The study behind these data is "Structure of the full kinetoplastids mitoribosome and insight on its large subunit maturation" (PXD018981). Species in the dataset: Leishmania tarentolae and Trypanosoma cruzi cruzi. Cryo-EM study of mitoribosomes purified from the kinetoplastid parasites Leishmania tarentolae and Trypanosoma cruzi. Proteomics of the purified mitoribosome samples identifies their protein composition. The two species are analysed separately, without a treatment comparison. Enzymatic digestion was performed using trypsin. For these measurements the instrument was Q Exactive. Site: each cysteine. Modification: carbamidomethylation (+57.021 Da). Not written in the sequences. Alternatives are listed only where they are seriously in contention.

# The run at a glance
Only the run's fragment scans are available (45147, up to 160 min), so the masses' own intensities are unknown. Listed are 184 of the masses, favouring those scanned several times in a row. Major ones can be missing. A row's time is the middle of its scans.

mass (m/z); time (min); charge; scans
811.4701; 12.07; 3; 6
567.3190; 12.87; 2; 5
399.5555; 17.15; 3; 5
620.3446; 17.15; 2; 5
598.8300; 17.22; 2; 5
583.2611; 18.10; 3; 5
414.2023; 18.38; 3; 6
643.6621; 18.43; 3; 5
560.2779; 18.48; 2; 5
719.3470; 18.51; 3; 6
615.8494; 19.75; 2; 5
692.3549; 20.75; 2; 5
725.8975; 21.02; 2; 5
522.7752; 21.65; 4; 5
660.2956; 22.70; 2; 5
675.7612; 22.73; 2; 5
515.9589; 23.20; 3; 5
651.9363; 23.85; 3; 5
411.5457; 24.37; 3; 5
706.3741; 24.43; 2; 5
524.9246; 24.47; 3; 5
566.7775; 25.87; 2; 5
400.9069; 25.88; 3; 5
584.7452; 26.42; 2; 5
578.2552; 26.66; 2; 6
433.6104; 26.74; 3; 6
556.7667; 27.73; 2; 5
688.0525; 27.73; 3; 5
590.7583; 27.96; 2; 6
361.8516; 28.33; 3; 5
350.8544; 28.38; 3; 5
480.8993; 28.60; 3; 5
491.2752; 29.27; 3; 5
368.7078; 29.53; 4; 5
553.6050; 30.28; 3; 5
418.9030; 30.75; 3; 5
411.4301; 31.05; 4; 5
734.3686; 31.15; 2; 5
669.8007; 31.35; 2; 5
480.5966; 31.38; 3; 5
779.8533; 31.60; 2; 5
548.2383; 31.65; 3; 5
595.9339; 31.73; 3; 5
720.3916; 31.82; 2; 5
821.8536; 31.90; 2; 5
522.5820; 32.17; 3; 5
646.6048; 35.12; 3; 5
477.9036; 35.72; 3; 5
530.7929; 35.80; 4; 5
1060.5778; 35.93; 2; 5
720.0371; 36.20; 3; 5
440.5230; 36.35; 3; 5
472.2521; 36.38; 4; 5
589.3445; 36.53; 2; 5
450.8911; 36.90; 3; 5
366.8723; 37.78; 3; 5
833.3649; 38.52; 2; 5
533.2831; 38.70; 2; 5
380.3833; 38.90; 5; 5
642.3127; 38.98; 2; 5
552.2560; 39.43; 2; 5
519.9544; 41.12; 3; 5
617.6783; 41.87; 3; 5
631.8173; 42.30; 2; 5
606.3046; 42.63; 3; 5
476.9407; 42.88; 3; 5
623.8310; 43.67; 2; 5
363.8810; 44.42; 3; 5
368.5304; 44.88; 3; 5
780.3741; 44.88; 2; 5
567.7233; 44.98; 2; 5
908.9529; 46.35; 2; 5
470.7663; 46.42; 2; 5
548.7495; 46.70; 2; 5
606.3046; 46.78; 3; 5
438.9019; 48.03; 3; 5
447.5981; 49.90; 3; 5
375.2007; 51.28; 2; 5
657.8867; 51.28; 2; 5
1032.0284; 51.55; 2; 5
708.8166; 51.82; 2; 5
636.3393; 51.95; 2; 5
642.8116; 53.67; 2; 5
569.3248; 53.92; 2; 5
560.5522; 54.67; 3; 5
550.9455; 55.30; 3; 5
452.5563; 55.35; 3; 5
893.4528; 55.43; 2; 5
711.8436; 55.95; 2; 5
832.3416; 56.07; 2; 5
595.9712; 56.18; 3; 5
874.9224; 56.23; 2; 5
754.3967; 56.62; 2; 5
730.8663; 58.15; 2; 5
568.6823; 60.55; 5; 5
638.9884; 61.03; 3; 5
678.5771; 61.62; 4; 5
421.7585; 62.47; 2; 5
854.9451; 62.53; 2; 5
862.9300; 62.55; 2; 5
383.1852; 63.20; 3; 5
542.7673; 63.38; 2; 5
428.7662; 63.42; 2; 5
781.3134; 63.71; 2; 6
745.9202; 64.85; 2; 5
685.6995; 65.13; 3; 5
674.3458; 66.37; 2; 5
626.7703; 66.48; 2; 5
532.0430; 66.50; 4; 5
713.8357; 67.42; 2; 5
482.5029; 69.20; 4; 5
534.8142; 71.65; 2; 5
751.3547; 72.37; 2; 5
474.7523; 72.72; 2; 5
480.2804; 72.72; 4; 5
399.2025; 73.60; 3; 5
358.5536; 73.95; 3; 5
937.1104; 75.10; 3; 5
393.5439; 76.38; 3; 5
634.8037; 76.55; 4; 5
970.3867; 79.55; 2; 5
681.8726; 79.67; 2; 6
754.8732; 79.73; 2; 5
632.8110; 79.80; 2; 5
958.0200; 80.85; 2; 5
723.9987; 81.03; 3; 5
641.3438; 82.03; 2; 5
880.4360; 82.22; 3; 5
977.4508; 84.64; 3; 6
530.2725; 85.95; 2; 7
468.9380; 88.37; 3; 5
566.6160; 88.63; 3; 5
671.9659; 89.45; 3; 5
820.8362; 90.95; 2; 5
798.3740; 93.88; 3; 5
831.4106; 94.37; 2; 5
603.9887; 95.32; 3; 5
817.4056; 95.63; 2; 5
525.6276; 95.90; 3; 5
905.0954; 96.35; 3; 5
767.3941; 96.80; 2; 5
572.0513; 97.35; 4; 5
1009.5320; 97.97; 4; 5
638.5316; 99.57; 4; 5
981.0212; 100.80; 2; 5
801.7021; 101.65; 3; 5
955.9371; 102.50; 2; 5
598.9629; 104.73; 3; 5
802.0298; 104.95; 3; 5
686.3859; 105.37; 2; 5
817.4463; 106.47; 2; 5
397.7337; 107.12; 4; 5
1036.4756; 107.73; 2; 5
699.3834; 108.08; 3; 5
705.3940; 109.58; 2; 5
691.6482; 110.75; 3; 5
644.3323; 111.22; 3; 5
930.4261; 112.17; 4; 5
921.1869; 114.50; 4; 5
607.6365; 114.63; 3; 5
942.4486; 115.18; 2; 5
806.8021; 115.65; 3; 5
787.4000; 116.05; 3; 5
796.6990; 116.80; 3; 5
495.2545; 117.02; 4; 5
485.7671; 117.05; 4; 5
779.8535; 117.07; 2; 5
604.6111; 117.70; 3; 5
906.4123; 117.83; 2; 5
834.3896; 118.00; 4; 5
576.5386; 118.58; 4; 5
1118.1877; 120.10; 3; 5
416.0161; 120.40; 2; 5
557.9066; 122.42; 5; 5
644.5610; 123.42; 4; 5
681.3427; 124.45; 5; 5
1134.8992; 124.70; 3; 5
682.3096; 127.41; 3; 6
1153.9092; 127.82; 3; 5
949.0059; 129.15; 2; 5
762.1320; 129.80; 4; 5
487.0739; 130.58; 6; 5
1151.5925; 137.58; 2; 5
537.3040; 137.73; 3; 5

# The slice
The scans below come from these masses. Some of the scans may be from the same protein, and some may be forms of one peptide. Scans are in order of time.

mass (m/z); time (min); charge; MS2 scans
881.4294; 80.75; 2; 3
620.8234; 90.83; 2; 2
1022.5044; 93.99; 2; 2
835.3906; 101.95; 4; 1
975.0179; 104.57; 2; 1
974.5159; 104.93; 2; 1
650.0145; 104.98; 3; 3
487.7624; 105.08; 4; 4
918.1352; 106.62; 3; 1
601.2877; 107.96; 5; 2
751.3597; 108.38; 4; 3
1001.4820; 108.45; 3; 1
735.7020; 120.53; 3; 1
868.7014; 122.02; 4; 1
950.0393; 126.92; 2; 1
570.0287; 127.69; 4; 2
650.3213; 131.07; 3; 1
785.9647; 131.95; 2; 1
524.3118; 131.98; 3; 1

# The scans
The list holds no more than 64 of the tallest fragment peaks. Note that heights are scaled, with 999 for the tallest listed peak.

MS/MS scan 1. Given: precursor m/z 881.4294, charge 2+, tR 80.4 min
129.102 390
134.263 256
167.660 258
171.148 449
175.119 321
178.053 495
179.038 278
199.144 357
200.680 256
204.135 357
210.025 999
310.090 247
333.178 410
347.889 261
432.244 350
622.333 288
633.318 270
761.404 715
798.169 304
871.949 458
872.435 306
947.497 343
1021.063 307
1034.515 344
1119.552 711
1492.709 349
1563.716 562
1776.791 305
ID: no peptide assigned

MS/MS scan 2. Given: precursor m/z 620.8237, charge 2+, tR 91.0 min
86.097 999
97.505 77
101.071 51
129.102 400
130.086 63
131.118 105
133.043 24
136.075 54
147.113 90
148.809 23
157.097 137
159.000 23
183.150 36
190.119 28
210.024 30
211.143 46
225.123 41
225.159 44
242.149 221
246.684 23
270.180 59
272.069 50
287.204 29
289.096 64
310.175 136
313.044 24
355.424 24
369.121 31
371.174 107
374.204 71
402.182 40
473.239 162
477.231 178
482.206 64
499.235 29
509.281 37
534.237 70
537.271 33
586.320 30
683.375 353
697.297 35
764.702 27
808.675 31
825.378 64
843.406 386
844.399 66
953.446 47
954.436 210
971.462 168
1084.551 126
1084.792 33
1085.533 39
ID: GVIQCPLYYK
Probability: 99%
Peak assignments: {"86.097": "imm L/I", "101.071": "imm Q", "129.102": "a2", "130.086": "y1-NH3", "133.043": "imm C(cam)", "136.075": "imm Y", "147.113": "y1", "157.097": "b2", "183.150": "int. PL-CO", "211.143": "int. PL", "242.149": "int. IQ", "270.180": "b3", "289.096": "int. QC", "310.175": "y2", "371.174": "int. CPL", "374.204": "int. PLY", "402.182": "int. IQC", "473.239": "y3", "499.235": "int. IQCP", "534.237": "int. CPLY", "537.271": "int. PLYY", "586.320": "y4", "683.375": "y5", "843.406": "y6", "954.436": "y7-NH3", "971.462": "y7", "1084.551": "y8"}

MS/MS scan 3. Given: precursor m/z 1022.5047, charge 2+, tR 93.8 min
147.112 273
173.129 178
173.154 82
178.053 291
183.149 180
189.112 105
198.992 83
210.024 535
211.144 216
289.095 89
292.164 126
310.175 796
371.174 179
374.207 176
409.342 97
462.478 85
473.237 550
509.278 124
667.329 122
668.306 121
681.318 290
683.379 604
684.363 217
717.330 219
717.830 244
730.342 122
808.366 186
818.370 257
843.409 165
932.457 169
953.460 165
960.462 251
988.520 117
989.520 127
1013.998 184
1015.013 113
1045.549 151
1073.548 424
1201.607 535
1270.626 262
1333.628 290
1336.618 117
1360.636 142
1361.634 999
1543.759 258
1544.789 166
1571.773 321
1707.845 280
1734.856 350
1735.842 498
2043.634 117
Compared with scan 2, this peptide measures about 803.36 Da heavier. The peaks in common include that scan's y1, y2, y3, y5 and y6. Shifted by that mass: scan 2's b2 to 960.462 (b9 here), b3 to 1073.548 (b10 here).
ID: SLCTGERGVIQCPLYYK
Probability: 90%
Peak assignments: {"147.112": "y1", "173.129": "a2", "183.149": "int. PL-CO", "211.144": "int. PL", "289.095": "int. QC", "292.164": "y2-H2O", "310.175": "y2", "371.174": "int. CPL", "374.207": "int. PLY", "473.237": "y3", "681.318": "b12^2", "683.379": "y5", "843.409": "y6", "960.462": "b9", "1013.998": "prec-NH3^2", "1045.549": "a10", "1073.548": "b10", "1201.607": "b11", "1361.634": "b12", "1571.773": "b14", "1734.856": "b15"}

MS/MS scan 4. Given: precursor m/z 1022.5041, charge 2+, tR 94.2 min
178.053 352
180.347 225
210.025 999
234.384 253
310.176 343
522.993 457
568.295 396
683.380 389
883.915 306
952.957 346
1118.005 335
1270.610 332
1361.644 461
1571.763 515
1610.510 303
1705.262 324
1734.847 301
The same precursor as scan 3 and at about the same time. Recurring here: that scan's b12, b14, b15, y2 and y5.
ID: SLCTGERGVIQCPLYYK
Probability: 60%
Peak assignments: {"310.176": "y2", "683.380": "y5", "1361.644": "b12", "1571.763": "b14", "1734.847": "b15"}

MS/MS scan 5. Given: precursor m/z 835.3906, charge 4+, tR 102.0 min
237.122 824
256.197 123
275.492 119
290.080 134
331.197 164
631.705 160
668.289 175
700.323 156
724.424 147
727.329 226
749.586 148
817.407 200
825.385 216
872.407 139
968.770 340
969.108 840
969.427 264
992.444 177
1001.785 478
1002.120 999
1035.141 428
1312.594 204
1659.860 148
ID: unassigned

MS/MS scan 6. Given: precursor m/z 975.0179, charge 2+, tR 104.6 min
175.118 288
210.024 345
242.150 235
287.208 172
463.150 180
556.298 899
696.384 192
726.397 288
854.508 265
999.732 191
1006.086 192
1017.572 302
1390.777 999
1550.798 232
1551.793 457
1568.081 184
ID: GVIQCPLYYKGIPFHR via the M+1 peak
Probability: 90%
Peak assignments: {"175.118": "y1", "242.150": "int. IQ", "556.298": "y4", "726.397": "y6", "854.508": "y7", "1017.572": "y8", "1390.777": "y11", "1550.798": "y12", "1551.793": "y12+i"}

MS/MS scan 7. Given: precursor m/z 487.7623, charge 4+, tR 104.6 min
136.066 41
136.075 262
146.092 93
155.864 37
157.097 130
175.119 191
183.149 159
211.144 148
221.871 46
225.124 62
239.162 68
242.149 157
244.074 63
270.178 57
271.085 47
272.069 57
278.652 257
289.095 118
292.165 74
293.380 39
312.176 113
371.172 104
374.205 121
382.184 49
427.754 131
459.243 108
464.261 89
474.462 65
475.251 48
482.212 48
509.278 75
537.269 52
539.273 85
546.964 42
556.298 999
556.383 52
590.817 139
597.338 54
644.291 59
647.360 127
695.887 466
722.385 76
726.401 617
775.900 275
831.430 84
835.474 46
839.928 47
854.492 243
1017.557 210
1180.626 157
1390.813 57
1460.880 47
Compared with scan 2, this peptide measures about 707.39 Da heavier. The peaks in common include scan 2's b2 and b3. Moved by the same mass: that scan's y1 to 854.492 (y7 here), y2 to 1017.557 (y8 here), y3 to 1180.626 (y9 here).
ID: GVIQCPLYYKGIPFHR
Probability: 99%
Peak assignments: {"136.075": "imm Y", "157.097": "b2", "175.119": "y1", "183.149": "int. PL-CO", "211.144": "int. PL", "242.149": "int. IQ", "270.178": "b3", "278.652": "y4^2", "289.095": "int. QC", "292.165": "int. YK", "312.176": "y2", "371.172": "int. CPL", "374.205": "int. PLY", "382.184": "int. PFH", "427.754": "y7^2", "459.243": "y3", "464.261": "y11^3", "509.278": "y8^2", "537.269": "int. PLYY", "539.273": "y4-NH3", "556.298": "y4", "590.817": "y9^2", "647.360": "y10^2", "695.887": "y11^2", "722.385": "int. PLYYKG", "726.401": "y6", "775.900": "y12^2", "831.430": "y13-NH3^2", "839.928": "y13^2", "854.492": "y7", "1017.557": "y8", "1180.626": "y9"}

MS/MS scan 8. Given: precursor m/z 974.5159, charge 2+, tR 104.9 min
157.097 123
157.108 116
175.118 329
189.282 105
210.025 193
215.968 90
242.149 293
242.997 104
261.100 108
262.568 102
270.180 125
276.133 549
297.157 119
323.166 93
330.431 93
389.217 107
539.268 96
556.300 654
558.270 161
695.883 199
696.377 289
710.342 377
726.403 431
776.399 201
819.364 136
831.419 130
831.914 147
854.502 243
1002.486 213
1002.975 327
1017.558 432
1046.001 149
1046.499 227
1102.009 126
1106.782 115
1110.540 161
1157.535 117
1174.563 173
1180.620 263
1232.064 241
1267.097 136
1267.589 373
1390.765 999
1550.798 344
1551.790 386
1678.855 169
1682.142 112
The same neutral mass as scan 7, in a different charge state and at about the same time. Recurring here: that scan's b3, y1, y4, y6, y7, y8, y9 and y11^2.
ID: GVIQCPLYYKGIPFHR
Probability: 99%
Peak assignments: {"157.097": "b2", "157.108": "y1-H2O", "175.118": "y1", "242.149": "int. IQ", "270.180": "b3", "539.268": "y4-NH3", "556.300": "y4", "558.270": "b5", "695.883": "y11^2", "726.403": "y6", "831.419": "y13-NH3^2", "831.914": "y13-NH3^2+i", "854.502": "y7", "1017.558": "y8", "1180.620": "y9", "1390.765": "y11", "1550.798": "y12", "1551.790": "y12+i", "1678.855": "y13"}

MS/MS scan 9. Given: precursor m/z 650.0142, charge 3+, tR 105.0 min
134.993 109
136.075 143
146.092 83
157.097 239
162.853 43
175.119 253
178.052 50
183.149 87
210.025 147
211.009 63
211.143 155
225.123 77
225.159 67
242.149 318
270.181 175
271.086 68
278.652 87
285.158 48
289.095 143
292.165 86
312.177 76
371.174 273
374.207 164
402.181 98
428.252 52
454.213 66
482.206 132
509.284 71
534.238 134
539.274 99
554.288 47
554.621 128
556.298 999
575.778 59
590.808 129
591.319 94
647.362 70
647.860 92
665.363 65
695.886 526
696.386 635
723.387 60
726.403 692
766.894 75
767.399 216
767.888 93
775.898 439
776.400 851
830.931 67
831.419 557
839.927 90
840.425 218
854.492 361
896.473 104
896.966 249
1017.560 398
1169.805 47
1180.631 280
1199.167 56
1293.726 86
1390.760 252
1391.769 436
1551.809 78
Same neutral mass as scan 7, at another charge and at about the same time. Recurring here: scan 7's y7, y8, y8^2, y9, y10^2, y11^2, y12^2 and y13^2.
ID: GVIQCPLYYKGIPFHR
Probability: 99%
Peak assignments: {"136.075": "imm Y", "157.097": "b2", "175.119": "y1", "183.149": "int. PL-CO", "211.143": "int. PL", "242.149": "int. IQ", "270.181": "b3", "278.652": "y4^2", "289.095": "int. QC", "292.165": "int. YK", "312.177": "y2", "371.174": "int. CPL", "374.207": "int. PLY", "402.181": "int. IQC", "509.284": "y8^2", "534.238": "int. CPLY", "539.274": "y4-NH3", "556.298": "y4", "647.362": "y10^2", "647.860": "y10^2+i", "665.363": "int. PLYYK", "695.886": "y11^2", "696.386": "y11^2+i", "726.403": "y6", "775.898": "y12^2", "831.419": "y13-NH3^2", "839.927": "y13^2", "854.492": "y7", "896.473": "y14^2", "1017.560": "y8", "1180.631": "y9", "1390.760": "y11"}

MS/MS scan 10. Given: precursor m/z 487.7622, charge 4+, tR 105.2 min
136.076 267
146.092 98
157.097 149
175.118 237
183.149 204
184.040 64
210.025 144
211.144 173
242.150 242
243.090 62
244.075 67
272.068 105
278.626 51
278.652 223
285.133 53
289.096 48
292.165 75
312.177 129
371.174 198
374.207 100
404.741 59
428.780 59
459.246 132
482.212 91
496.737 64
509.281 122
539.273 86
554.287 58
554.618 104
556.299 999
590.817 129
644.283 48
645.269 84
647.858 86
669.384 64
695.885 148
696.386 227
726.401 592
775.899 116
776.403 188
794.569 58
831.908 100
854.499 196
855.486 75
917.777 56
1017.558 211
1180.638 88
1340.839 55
The same precursor as scan 7. Shared peaks include that scan's y4^2, y6, y7, y8, y8^2, y9^2, y11^2 and y12^2.
ID: GVIQCPLYYKGIPFHR
Probability: 99%
Peak assignments: {"136.076": "imm Y", "157.097": "b2", "175.118": "y1", "183.149": "int. PL-CO", "211.144": "int. PL", "242.150": "int. IQ", "278.652": "y4^2", "285.133": "int. FH", "289.096": "int. QC", "292.165": "int. YK", "312.177": "y2", "371.174": "int. CPL", "374.207": "int. PLY", "459.246": "y3", "509.281": "y8^2", "539.273": "y4-NH3", "556.299": "y4", "590.817": "y9^2", "669.384": "y5", "695.885": "y11^2", "696.386": "y11^2+i", "726.401": "y6", "775.899": "y12^2", "776.403": "y12^2+i", "854.499": "y7", "1017.558": "y8"}

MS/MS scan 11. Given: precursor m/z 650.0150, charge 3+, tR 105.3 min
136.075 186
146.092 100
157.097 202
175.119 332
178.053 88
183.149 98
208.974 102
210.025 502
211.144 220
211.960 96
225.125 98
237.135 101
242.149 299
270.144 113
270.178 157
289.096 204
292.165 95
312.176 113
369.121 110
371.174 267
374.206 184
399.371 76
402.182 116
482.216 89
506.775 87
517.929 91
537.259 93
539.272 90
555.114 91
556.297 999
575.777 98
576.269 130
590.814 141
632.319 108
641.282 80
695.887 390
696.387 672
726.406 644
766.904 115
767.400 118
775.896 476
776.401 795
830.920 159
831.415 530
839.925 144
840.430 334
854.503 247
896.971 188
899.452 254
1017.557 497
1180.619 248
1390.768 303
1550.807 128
The same precursor as scan 9 and at about the same time. Shared peaks include scan 9's y6, y7, y8, y9, y11, y11^2, y12^2 and y13^2.
ID: GVIQCPLYYKGIPFHR
Probability: 99%
Peak assignments: {"136.075": "imm Y", "157.097": "b2", "175.119": "y1", "183.149": "int. PL-CO", "211.144": "int. PL", "242.149": "int. IQ", "270.144": "y4-NH3^2", "270.178": "b3", "289.096": "int. QC", "292.165": "int. YK", "312.176": "y2", "371.174": "int. CPL", "374.206": "int. PLY", "402.182": "int. IQC", "539.272": "y4-NH3", "556.297": "y4", "590.814": "y9^2", "695.887": "y11^2", "726.406": "y6", "775.896": "y12^2", "776.401": "y12^2+i", "831.415": "y13-NH3^2", "839.925": "y13^2", "854.503": "y7", "1017.557": "y8", "1180.619": "y9", "1390.768": "y11", "1550.807": "y12"}

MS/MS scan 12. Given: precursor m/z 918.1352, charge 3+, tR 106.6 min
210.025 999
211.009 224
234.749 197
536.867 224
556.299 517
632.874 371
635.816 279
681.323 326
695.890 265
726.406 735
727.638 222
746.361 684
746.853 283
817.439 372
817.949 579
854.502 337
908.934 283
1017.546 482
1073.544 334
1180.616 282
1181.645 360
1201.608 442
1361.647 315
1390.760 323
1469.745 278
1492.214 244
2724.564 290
ID: SLCTGERGVIQCPLYYKGIPFHR via the M+1 peak
Probability: 90%
Peak assignments: {"556.299": "y4", "681.323": "b12^2", "695.890": "y11^2", "726.406": "y6", "854.502": "y7", "1017.546": "y8", "1073.544": "b10", "1180.616": "y9", "1201.608": "b11", "1361.647": "b12", "1390.760": "y11"}

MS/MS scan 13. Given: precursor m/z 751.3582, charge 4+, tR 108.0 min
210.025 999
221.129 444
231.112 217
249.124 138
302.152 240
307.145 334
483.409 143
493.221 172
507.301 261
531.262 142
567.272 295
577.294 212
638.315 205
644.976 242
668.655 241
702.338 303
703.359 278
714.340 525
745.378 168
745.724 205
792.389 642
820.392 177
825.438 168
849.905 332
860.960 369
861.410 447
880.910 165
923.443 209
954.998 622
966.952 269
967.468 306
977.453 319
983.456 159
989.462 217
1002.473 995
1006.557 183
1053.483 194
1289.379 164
ID: AGKHLPGTVAMAHSGPNQN[Deamidated]GSQFFFNMR
Probability: 45%
Lower-ranked matches: AGKHLPGTVAMAHSGPN[Deamidated]QNGSQFFFNMR (confidence 10%)
Peak assignments under the best match: {"221.129": "b7^3", "507.301": "b5", "567.272": "y4", "714.340": "y5", "861.410": "y6", "989.462": "y7"}

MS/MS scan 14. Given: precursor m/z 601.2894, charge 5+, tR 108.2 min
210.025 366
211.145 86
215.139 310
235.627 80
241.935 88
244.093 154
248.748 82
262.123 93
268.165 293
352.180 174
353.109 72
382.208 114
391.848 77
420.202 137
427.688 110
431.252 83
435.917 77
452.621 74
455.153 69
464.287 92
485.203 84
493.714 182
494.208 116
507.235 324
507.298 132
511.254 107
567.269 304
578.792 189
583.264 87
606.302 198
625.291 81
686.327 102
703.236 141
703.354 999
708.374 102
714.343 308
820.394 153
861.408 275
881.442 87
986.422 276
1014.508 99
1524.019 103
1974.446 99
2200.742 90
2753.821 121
ID: AGKHLPGTVAMAHSGPNQN[Deamidated]GSQFFFNMR
Probability: 65%
Lower-ranked matches: AGKHLPGTVAMAHSGPN[Deamidated]QNGSQFFFNMR (confidence 15%)
Peak assignments under the best match: {"420.202": "y3", "431.252": "b9^2", "507.298": "b5", "567.269": "y4", "708.374": "b15^2", "714.343": "y5", "861.408": "y6"}

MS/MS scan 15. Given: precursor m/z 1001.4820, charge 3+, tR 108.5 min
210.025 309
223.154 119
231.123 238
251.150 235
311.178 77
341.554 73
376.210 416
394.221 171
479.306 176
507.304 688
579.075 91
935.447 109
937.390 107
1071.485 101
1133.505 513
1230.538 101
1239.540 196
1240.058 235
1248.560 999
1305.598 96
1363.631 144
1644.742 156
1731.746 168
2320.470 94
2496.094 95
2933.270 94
ID: AGKHLPGTVAMAHSGPNQN[Deamidated]GSQFFFNMR
Probability: 45%
Lower-ranked matches: AGKHLPGTVAMAHSGPN[Deamidated]QNGSQFFFNMR (confidence 30%)
The doubt is over which residue is modified.
Peak assignments under the best match: {"223.154": "int. HL-CO", "251.150": "int. HL", "376.210": "b4-H2O", "394.221": "b4", "479.306": "a5", "507.304": "b5", "935.447": "b19^2", "1071.485": "y19^2", "1133.505": "y9", "1230.538": "y10-H2O", "1239.540": "y23-H2O^2", "1240.058": "y23-NH3^2", "1248.560": "y10", "1644.742": "y14", "1731.746": "y15", "2496.094": "y23"}

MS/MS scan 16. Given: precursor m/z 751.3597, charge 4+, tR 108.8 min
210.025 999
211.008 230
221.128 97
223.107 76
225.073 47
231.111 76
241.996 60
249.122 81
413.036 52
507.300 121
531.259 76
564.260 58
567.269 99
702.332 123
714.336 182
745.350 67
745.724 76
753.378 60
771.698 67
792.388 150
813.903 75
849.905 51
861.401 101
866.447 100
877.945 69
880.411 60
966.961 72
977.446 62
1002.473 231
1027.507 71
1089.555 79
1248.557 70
ID: AGKHLPGTVAMAHSGPNQN[Deamidated]GSQFFFNMR
Probability: 75%
Lower-ranked matches: AGKHLPGTVAMAHSGPN[Deamidated]QNGSQFFFNMR (confidence 5%)
Peak assignments under the best match: {"221.128": "b7^3", "507.300": "b5", "567.269": "y4", "714.336": "y5", "813.903": "b17^2", "861.401": "y6", "877.945": "b18^2", "1248.557": "y10"}

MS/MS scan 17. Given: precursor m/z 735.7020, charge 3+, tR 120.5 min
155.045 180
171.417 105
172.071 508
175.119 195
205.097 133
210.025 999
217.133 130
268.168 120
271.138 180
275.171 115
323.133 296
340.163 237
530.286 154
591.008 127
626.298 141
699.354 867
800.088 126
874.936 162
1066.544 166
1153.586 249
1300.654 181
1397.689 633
ID: GNVSVFGFPFSDESFKGKAGK
Probability: 90%
Peak assignments: {"155.045": "b2-NH3", "172.071": "b2", "205.097": "int. FG", "271.138": "b3", "275.171": "y3", "340.163": "b4-H2O", "699.354": "y13^2", "874.936": "y16^2", "1066.544": "y10", "1153.586": "y11", "1300.654": "y12", "1397.689": "y13"}

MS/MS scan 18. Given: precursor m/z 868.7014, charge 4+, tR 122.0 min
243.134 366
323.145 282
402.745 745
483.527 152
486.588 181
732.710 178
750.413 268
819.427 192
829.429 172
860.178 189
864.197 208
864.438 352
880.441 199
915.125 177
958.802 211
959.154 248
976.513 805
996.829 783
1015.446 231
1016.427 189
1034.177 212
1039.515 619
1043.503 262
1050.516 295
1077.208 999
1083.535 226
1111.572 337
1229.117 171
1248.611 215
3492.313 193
ID: unknown

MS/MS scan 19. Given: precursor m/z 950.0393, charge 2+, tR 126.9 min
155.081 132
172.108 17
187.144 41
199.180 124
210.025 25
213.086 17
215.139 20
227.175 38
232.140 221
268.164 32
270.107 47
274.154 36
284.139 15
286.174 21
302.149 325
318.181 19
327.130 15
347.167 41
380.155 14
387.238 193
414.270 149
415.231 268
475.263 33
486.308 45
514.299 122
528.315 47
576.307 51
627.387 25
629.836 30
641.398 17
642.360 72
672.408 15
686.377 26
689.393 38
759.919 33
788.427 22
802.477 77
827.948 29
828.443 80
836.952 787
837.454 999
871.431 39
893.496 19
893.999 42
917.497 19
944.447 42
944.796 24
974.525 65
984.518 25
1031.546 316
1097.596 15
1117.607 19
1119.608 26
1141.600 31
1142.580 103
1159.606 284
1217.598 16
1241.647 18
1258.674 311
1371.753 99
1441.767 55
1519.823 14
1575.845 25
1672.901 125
ID: IIPGFIVQGGDILTKDGR
Probability: 99%
Peak assignments: {"155.081": "int. PG", "187.144": "int. LT-CO", "199.180": "a2", "215.139": "int. LT", "227.175": "b2", "232.140": "y2", "268.164": "int. IPG", "302.149": "int. PGF", "318.181": "int. GFI", "347.167": "y3", "415.231": "int. IPGF", "475.263": "y4", "514.299": "int. PGFIV", "528.315": "b5", "576.307": "y5", "629.836": "y12^2", "641.398": "b6", "642.360": "int. PGFIVQ", "686.377": "y13^2", "689.393": "y6", "759.919": "y14^2", "788.427": "y15^2", "802.477": "y7", "827.948": "y16-H2O^2", "828.443": "y16-NH3^2", "836.952": "y16^2", "837.454": "y16^2+i", "893.496": "y17^2", "917.497": "y8", "974.525": "y9", "1031.546": "y10", "1097.596": "b11", "1141.600": "y11-H2O", "1142.580": "y11-NH3", "1159.606": "y11", "1241.647": "y12-NH3", "1258.674": "y12", "1371.753": "y13", "1575.845": "y15", "1672.901": "y16"}

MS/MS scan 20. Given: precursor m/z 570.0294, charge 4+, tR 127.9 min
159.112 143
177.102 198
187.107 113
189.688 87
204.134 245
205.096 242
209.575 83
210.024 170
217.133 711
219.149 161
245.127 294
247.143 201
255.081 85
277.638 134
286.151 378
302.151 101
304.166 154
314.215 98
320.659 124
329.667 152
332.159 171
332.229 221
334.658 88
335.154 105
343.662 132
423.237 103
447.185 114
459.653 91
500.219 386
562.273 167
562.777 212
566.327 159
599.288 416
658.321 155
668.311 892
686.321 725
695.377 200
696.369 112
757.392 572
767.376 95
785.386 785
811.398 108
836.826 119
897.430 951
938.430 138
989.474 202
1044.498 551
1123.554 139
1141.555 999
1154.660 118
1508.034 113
ID: DGRGNVSVFGFPFSDESFKGK
Probability: 99%
Peak assignments: {"177.102": "int. FG-CO", "187.107": "y2-NH3", "204.134": "y2", "205.096": "int. FG", "217.133": "int. FP-CO", "219.149": "int. VF-CO", "245.127": "int. FP", "247.143": "int. VF", "302.151": "int. GFP", "304.166": "int. VFG", "332.159": "int. PFS", "332.229": "y3", "334.658": "b7-H2O^2", "335.154": "b7-NH3^2", "343.662": "b7^2", "447.185": "int. PFSD", "500.219": "b5", "562.273": "y10-H2O^2", "562.777": "y10-H2O^2+i", "566.327": "y5", "599.288": "b6", "658.321": "a7", "668.311": "b7-H2O", "686.321": "b7", "695.377": "y6", "757.392": "a8", "767.376": "b8-H2O", "785.386": "b8", "897.430": "y8", "989.474": "b10", "1044.498": "y9", "1141.555": "y10"}

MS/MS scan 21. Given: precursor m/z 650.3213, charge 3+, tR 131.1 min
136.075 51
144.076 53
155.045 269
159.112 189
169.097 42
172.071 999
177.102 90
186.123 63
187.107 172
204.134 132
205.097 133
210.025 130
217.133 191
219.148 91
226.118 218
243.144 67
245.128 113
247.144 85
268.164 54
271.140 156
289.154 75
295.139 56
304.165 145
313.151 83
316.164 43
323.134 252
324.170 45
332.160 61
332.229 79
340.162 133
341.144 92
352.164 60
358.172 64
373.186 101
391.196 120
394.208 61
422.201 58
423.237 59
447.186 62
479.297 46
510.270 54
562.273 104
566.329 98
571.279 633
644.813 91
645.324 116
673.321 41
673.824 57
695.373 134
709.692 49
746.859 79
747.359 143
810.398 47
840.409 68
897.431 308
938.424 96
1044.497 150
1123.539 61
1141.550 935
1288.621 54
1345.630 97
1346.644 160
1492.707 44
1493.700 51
Against scan 17, this peptide measures about 256.14 Da lighter. The peaks in common include scan 17's b2 and b3. Shifted by that mass, divided by the ion's charge: scan 17's y10 to 810.398 (y7 here), y11 to 897.431 (y8 here), y12 to 1044.497 (y9 here), y13 to 1141.550 (y10 here), y13^2 to 571.279 (y10^2 here).
ID: GNVSVFGFPFSDESFKGK
Probability: 99%
Peak assignments: {"144.076": "a2", "155.045": "b2-NH3", "172.071": "b2", "177.102": "int. FG-CO", "186.123": "y2-H2O", "187.107": "y2-NH3", "204.134": "y2", "205.097": "int. FG", "217.133": "int. FP-CO", "219.148": "int. VF-CO", "243.144": "a3", "245.128": "int. FP", "247.144": "int. VF", "271.140": "b3", "304.165": "int. VFG", "332.160": "int. PFS", "332.229": "y3", "340.162": "b4-H2O", "341.144": "b4-NH3", "352.164": "int. FGF", "358.172": "b4", "391.196": "int. SVFG", "447.186": "int. PFSD", "479.297": "y4", "562.273": "y10-H2O^2", "566.329": "y5", "571.279": "y10^2", "644.813": "y11^2", "673.321": "y12^2", "673.824": "y12^2+i", "695.373": "y6", "746.859": "y13^2", "810.398": "y7", "897.431": "y8", "1044.497": "y9", "1123.539": "y10-H2O", "1141.550": "y10", "1288.621": "y11", "1345.630": "y12", "1492.707": "y13", "1493.700": "y13+i"}

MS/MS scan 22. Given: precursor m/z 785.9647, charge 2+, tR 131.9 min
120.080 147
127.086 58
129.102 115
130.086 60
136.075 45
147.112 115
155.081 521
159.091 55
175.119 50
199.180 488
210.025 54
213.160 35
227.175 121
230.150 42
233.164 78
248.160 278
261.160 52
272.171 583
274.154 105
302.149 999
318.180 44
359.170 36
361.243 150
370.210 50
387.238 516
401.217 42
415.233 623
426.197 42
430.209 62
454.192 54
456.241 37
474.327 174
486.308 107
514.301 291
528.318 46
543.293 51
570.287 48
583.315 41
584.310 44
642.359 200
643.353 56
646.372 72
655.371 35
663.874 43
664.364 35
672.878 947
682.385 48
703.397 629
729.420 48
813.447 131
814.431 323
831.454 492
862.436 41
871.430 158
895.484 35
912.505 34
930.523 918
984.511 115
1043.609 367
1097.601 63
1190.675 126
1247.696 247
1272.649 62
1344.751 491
Compared with scan 19, this peptide measures about 328.15 Da lighter. Recurring here: scan 19's b2, b5 and b11. Shifted by that mass: scan 19's y4 to 147.112 (y1 here), y5 to 248.160 (y2 here), y6 to 361.243 (y3 here), y7 to 474.327 (y4 here), y9 to 646.372 (y6 here).
ID: IIPGFIVQGGDILTK
Probability: 99%
Peak assignments: {"120.080": "imm F", "127.086": "int. PG-CO", "129.102": "y1-H2O", "130.086": "y1-NH3", "147.112": "y1", "155.081": "int. PG", "199.180": "a2", "213.160": "int. IV", "227.175": "b2", "230.150": "y2-H2O", "233.164": "int. FI-CO", "248.160": "y2", "261.160": "int. FI", "302.149": "int. PGF", "318.180": "int. GFI", "361.243": "y3", "415.233": "int. IPGF", "474.327": "y4", "514.301": "int. PGFIV", "528.318": "b5", "642.359": "int. PGFIVQ", "646.372": "y6", "663.874": "y13-H2O^2", "664.364": "y13-NH3^2", "672.878": "y13^2", "703.397": "y7", "729.420": "y14^2", "813.447": "y8-H2O", "814.431": "y8-NH3", "831.454": "y8", "912.505": "y9-H2O", "930.523": "y9", "1043.609": "y10", "1097.601": "b11", "1190.675": "y11", "1247.696": "y12", "1344.751": "y13"}

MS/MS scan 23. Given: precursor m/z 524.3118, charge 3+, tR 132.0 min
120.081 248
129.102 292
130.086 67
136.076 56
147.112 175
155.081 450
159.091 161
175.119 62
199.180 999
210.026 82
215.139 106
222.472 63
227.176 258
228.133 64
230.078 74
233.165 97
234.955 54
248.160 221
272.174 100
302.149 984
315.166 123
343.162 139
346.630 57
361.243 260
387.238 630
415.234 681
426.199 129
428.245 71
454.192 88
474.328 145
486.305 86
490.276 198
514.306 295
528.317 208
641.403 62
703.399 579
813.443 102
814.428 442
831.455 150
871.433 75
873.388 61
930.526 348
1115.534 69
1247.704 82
Same neutral mass as scan 22, in a different charge state and at about the same time. Shared peaks include scan 22's y1, y2, y3, y4, y7, y8, y9 and y12.
ID: IIPGFIVQGGDILTK
Probability: 99%
Peak assignments: {"120.081": "imm F", "129.102": "y1-H2O", "130.086": "y1-NH3", "147.112": "y1", "155.081": "int. PG", "199.180": "a2", "215.139": "int. LT", "227.176": "b2", "228.133": "int. VQ", "230.078": "int. GGD", "248.160": "y2", "302.149": "int. PGF", "343.162": "int. GGDI", "361.243": "y3", "415.234": "int. IPGF", "474.328": "y4", "528.317": "b5", "641.403": "b6", "703.399": "y7", "813.443": "y8-H2O", "814.428": "y8-NH3", "831.455": "y8", "930.526": "y9", "1247.704": "y12"}

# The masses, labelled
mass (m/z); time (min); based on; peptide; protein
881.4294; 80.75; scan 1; not assigned; -
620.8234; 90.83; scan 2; GVIQCPLYYK; Peptidyl-prolyl cis-trans isomerase (A0A2V2X892)
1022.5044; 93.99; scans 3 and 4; SLCTGERGVIQCPLYYK; Peptidyl-prolyl cis-trans isomerase (A0A2V2X892)
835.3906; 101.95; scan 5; not assigned; -
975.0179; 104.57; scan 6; GVIQCPLYYKGIPFHR via the M+1 peak; Peptidyl-prolyl cis-trans isomerase (A0A2V2X892)
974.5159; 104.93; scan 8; GVIQCPLYYKGIPFHR; Peptidyl-prolyl cis-trans isomerase (A0A2V2X892)
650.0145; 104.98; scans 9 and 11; GVIQCPLYYKGIPFHR; Peptidyl-prolyl cis-trans isomerase (A0A2V2X892)
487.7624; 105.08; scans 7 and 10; GVIQCPLYYKGIPFHR; Peptidyl-prolyl cis-trans isomerase (A0A2V2X892)
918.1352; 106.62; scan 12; SLCTGERGVIQCPLYYKGIPFHR via the M+1 peak; Peptidyl-prolyl cis-trans isomerase (A0A2V2X892)
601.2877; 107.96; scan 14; AGKHLPGTVAMAHSGPNQN[Deamidated]GSQFFFNMR (uncertain); Peptidyl-prolyl cis-trans isomerase (A0A2V2X892), if the peptide is right
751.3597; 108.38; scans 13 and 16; AGKHLPGTVAMAHSGPNQN[Deamidated]GSQFFFNMR (uncertain); Peptidyl-prolyl cis-trans isomerase (A0A2V2X892), if the peptide is right
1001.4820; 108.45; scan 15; AGKHLPGTVAMAHSGPNQN[Deamidated]GSQFFFNMR (only a guess); Peptidyl-prolyl cis-trans isomerase (A0A2V2X892), if the peptide is right
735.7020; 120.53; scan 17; GNVSVFGFPFSDESFKGKAGK; Peptidyl-prolyl cis-trans isomerase (A0A2V2X892)
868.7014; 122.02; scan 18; not assigned; -
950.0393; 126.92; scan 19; IIPGFIVQGGDILTKDGR; Peptidyl-prolyl cis-trans isomerase (A0A2V2X892)
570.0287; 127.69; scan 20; DGRGNVSVFGFPFSDESFKGK; Peptidyl-prolyl cis-trans isomerase (A0A2V2X892)
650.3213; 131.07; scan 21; GNVSVFGFPFSDESFKGK; Peptidyl-prolyl cis-trans isomerase (A0A2V2X892)
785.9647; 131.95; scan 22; IIPGFIVQGGDILTK; Peptidyl-prolyl cis-trans isomerase (A0A2V2X892)
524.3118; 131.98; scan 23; IIPGFIVQGGDILTK; Peptidyl-prolyl cis-trans isomerase (A0A2V2X892)

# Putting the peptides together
- Scans 2, 3, 6, 7, 8, 9, 10, 11, 12, 17, 19, 20, 21, 22 and 23: 9 peptides of Peptidyl-prolyl cis-trans isomerase (C3747_22g231, A0A2V2X892, Trypanosoma cruzi). These scans cover residues 63-124 of its 231 residues. Scans 4, 13, 14, 15 and 16 may belong here too.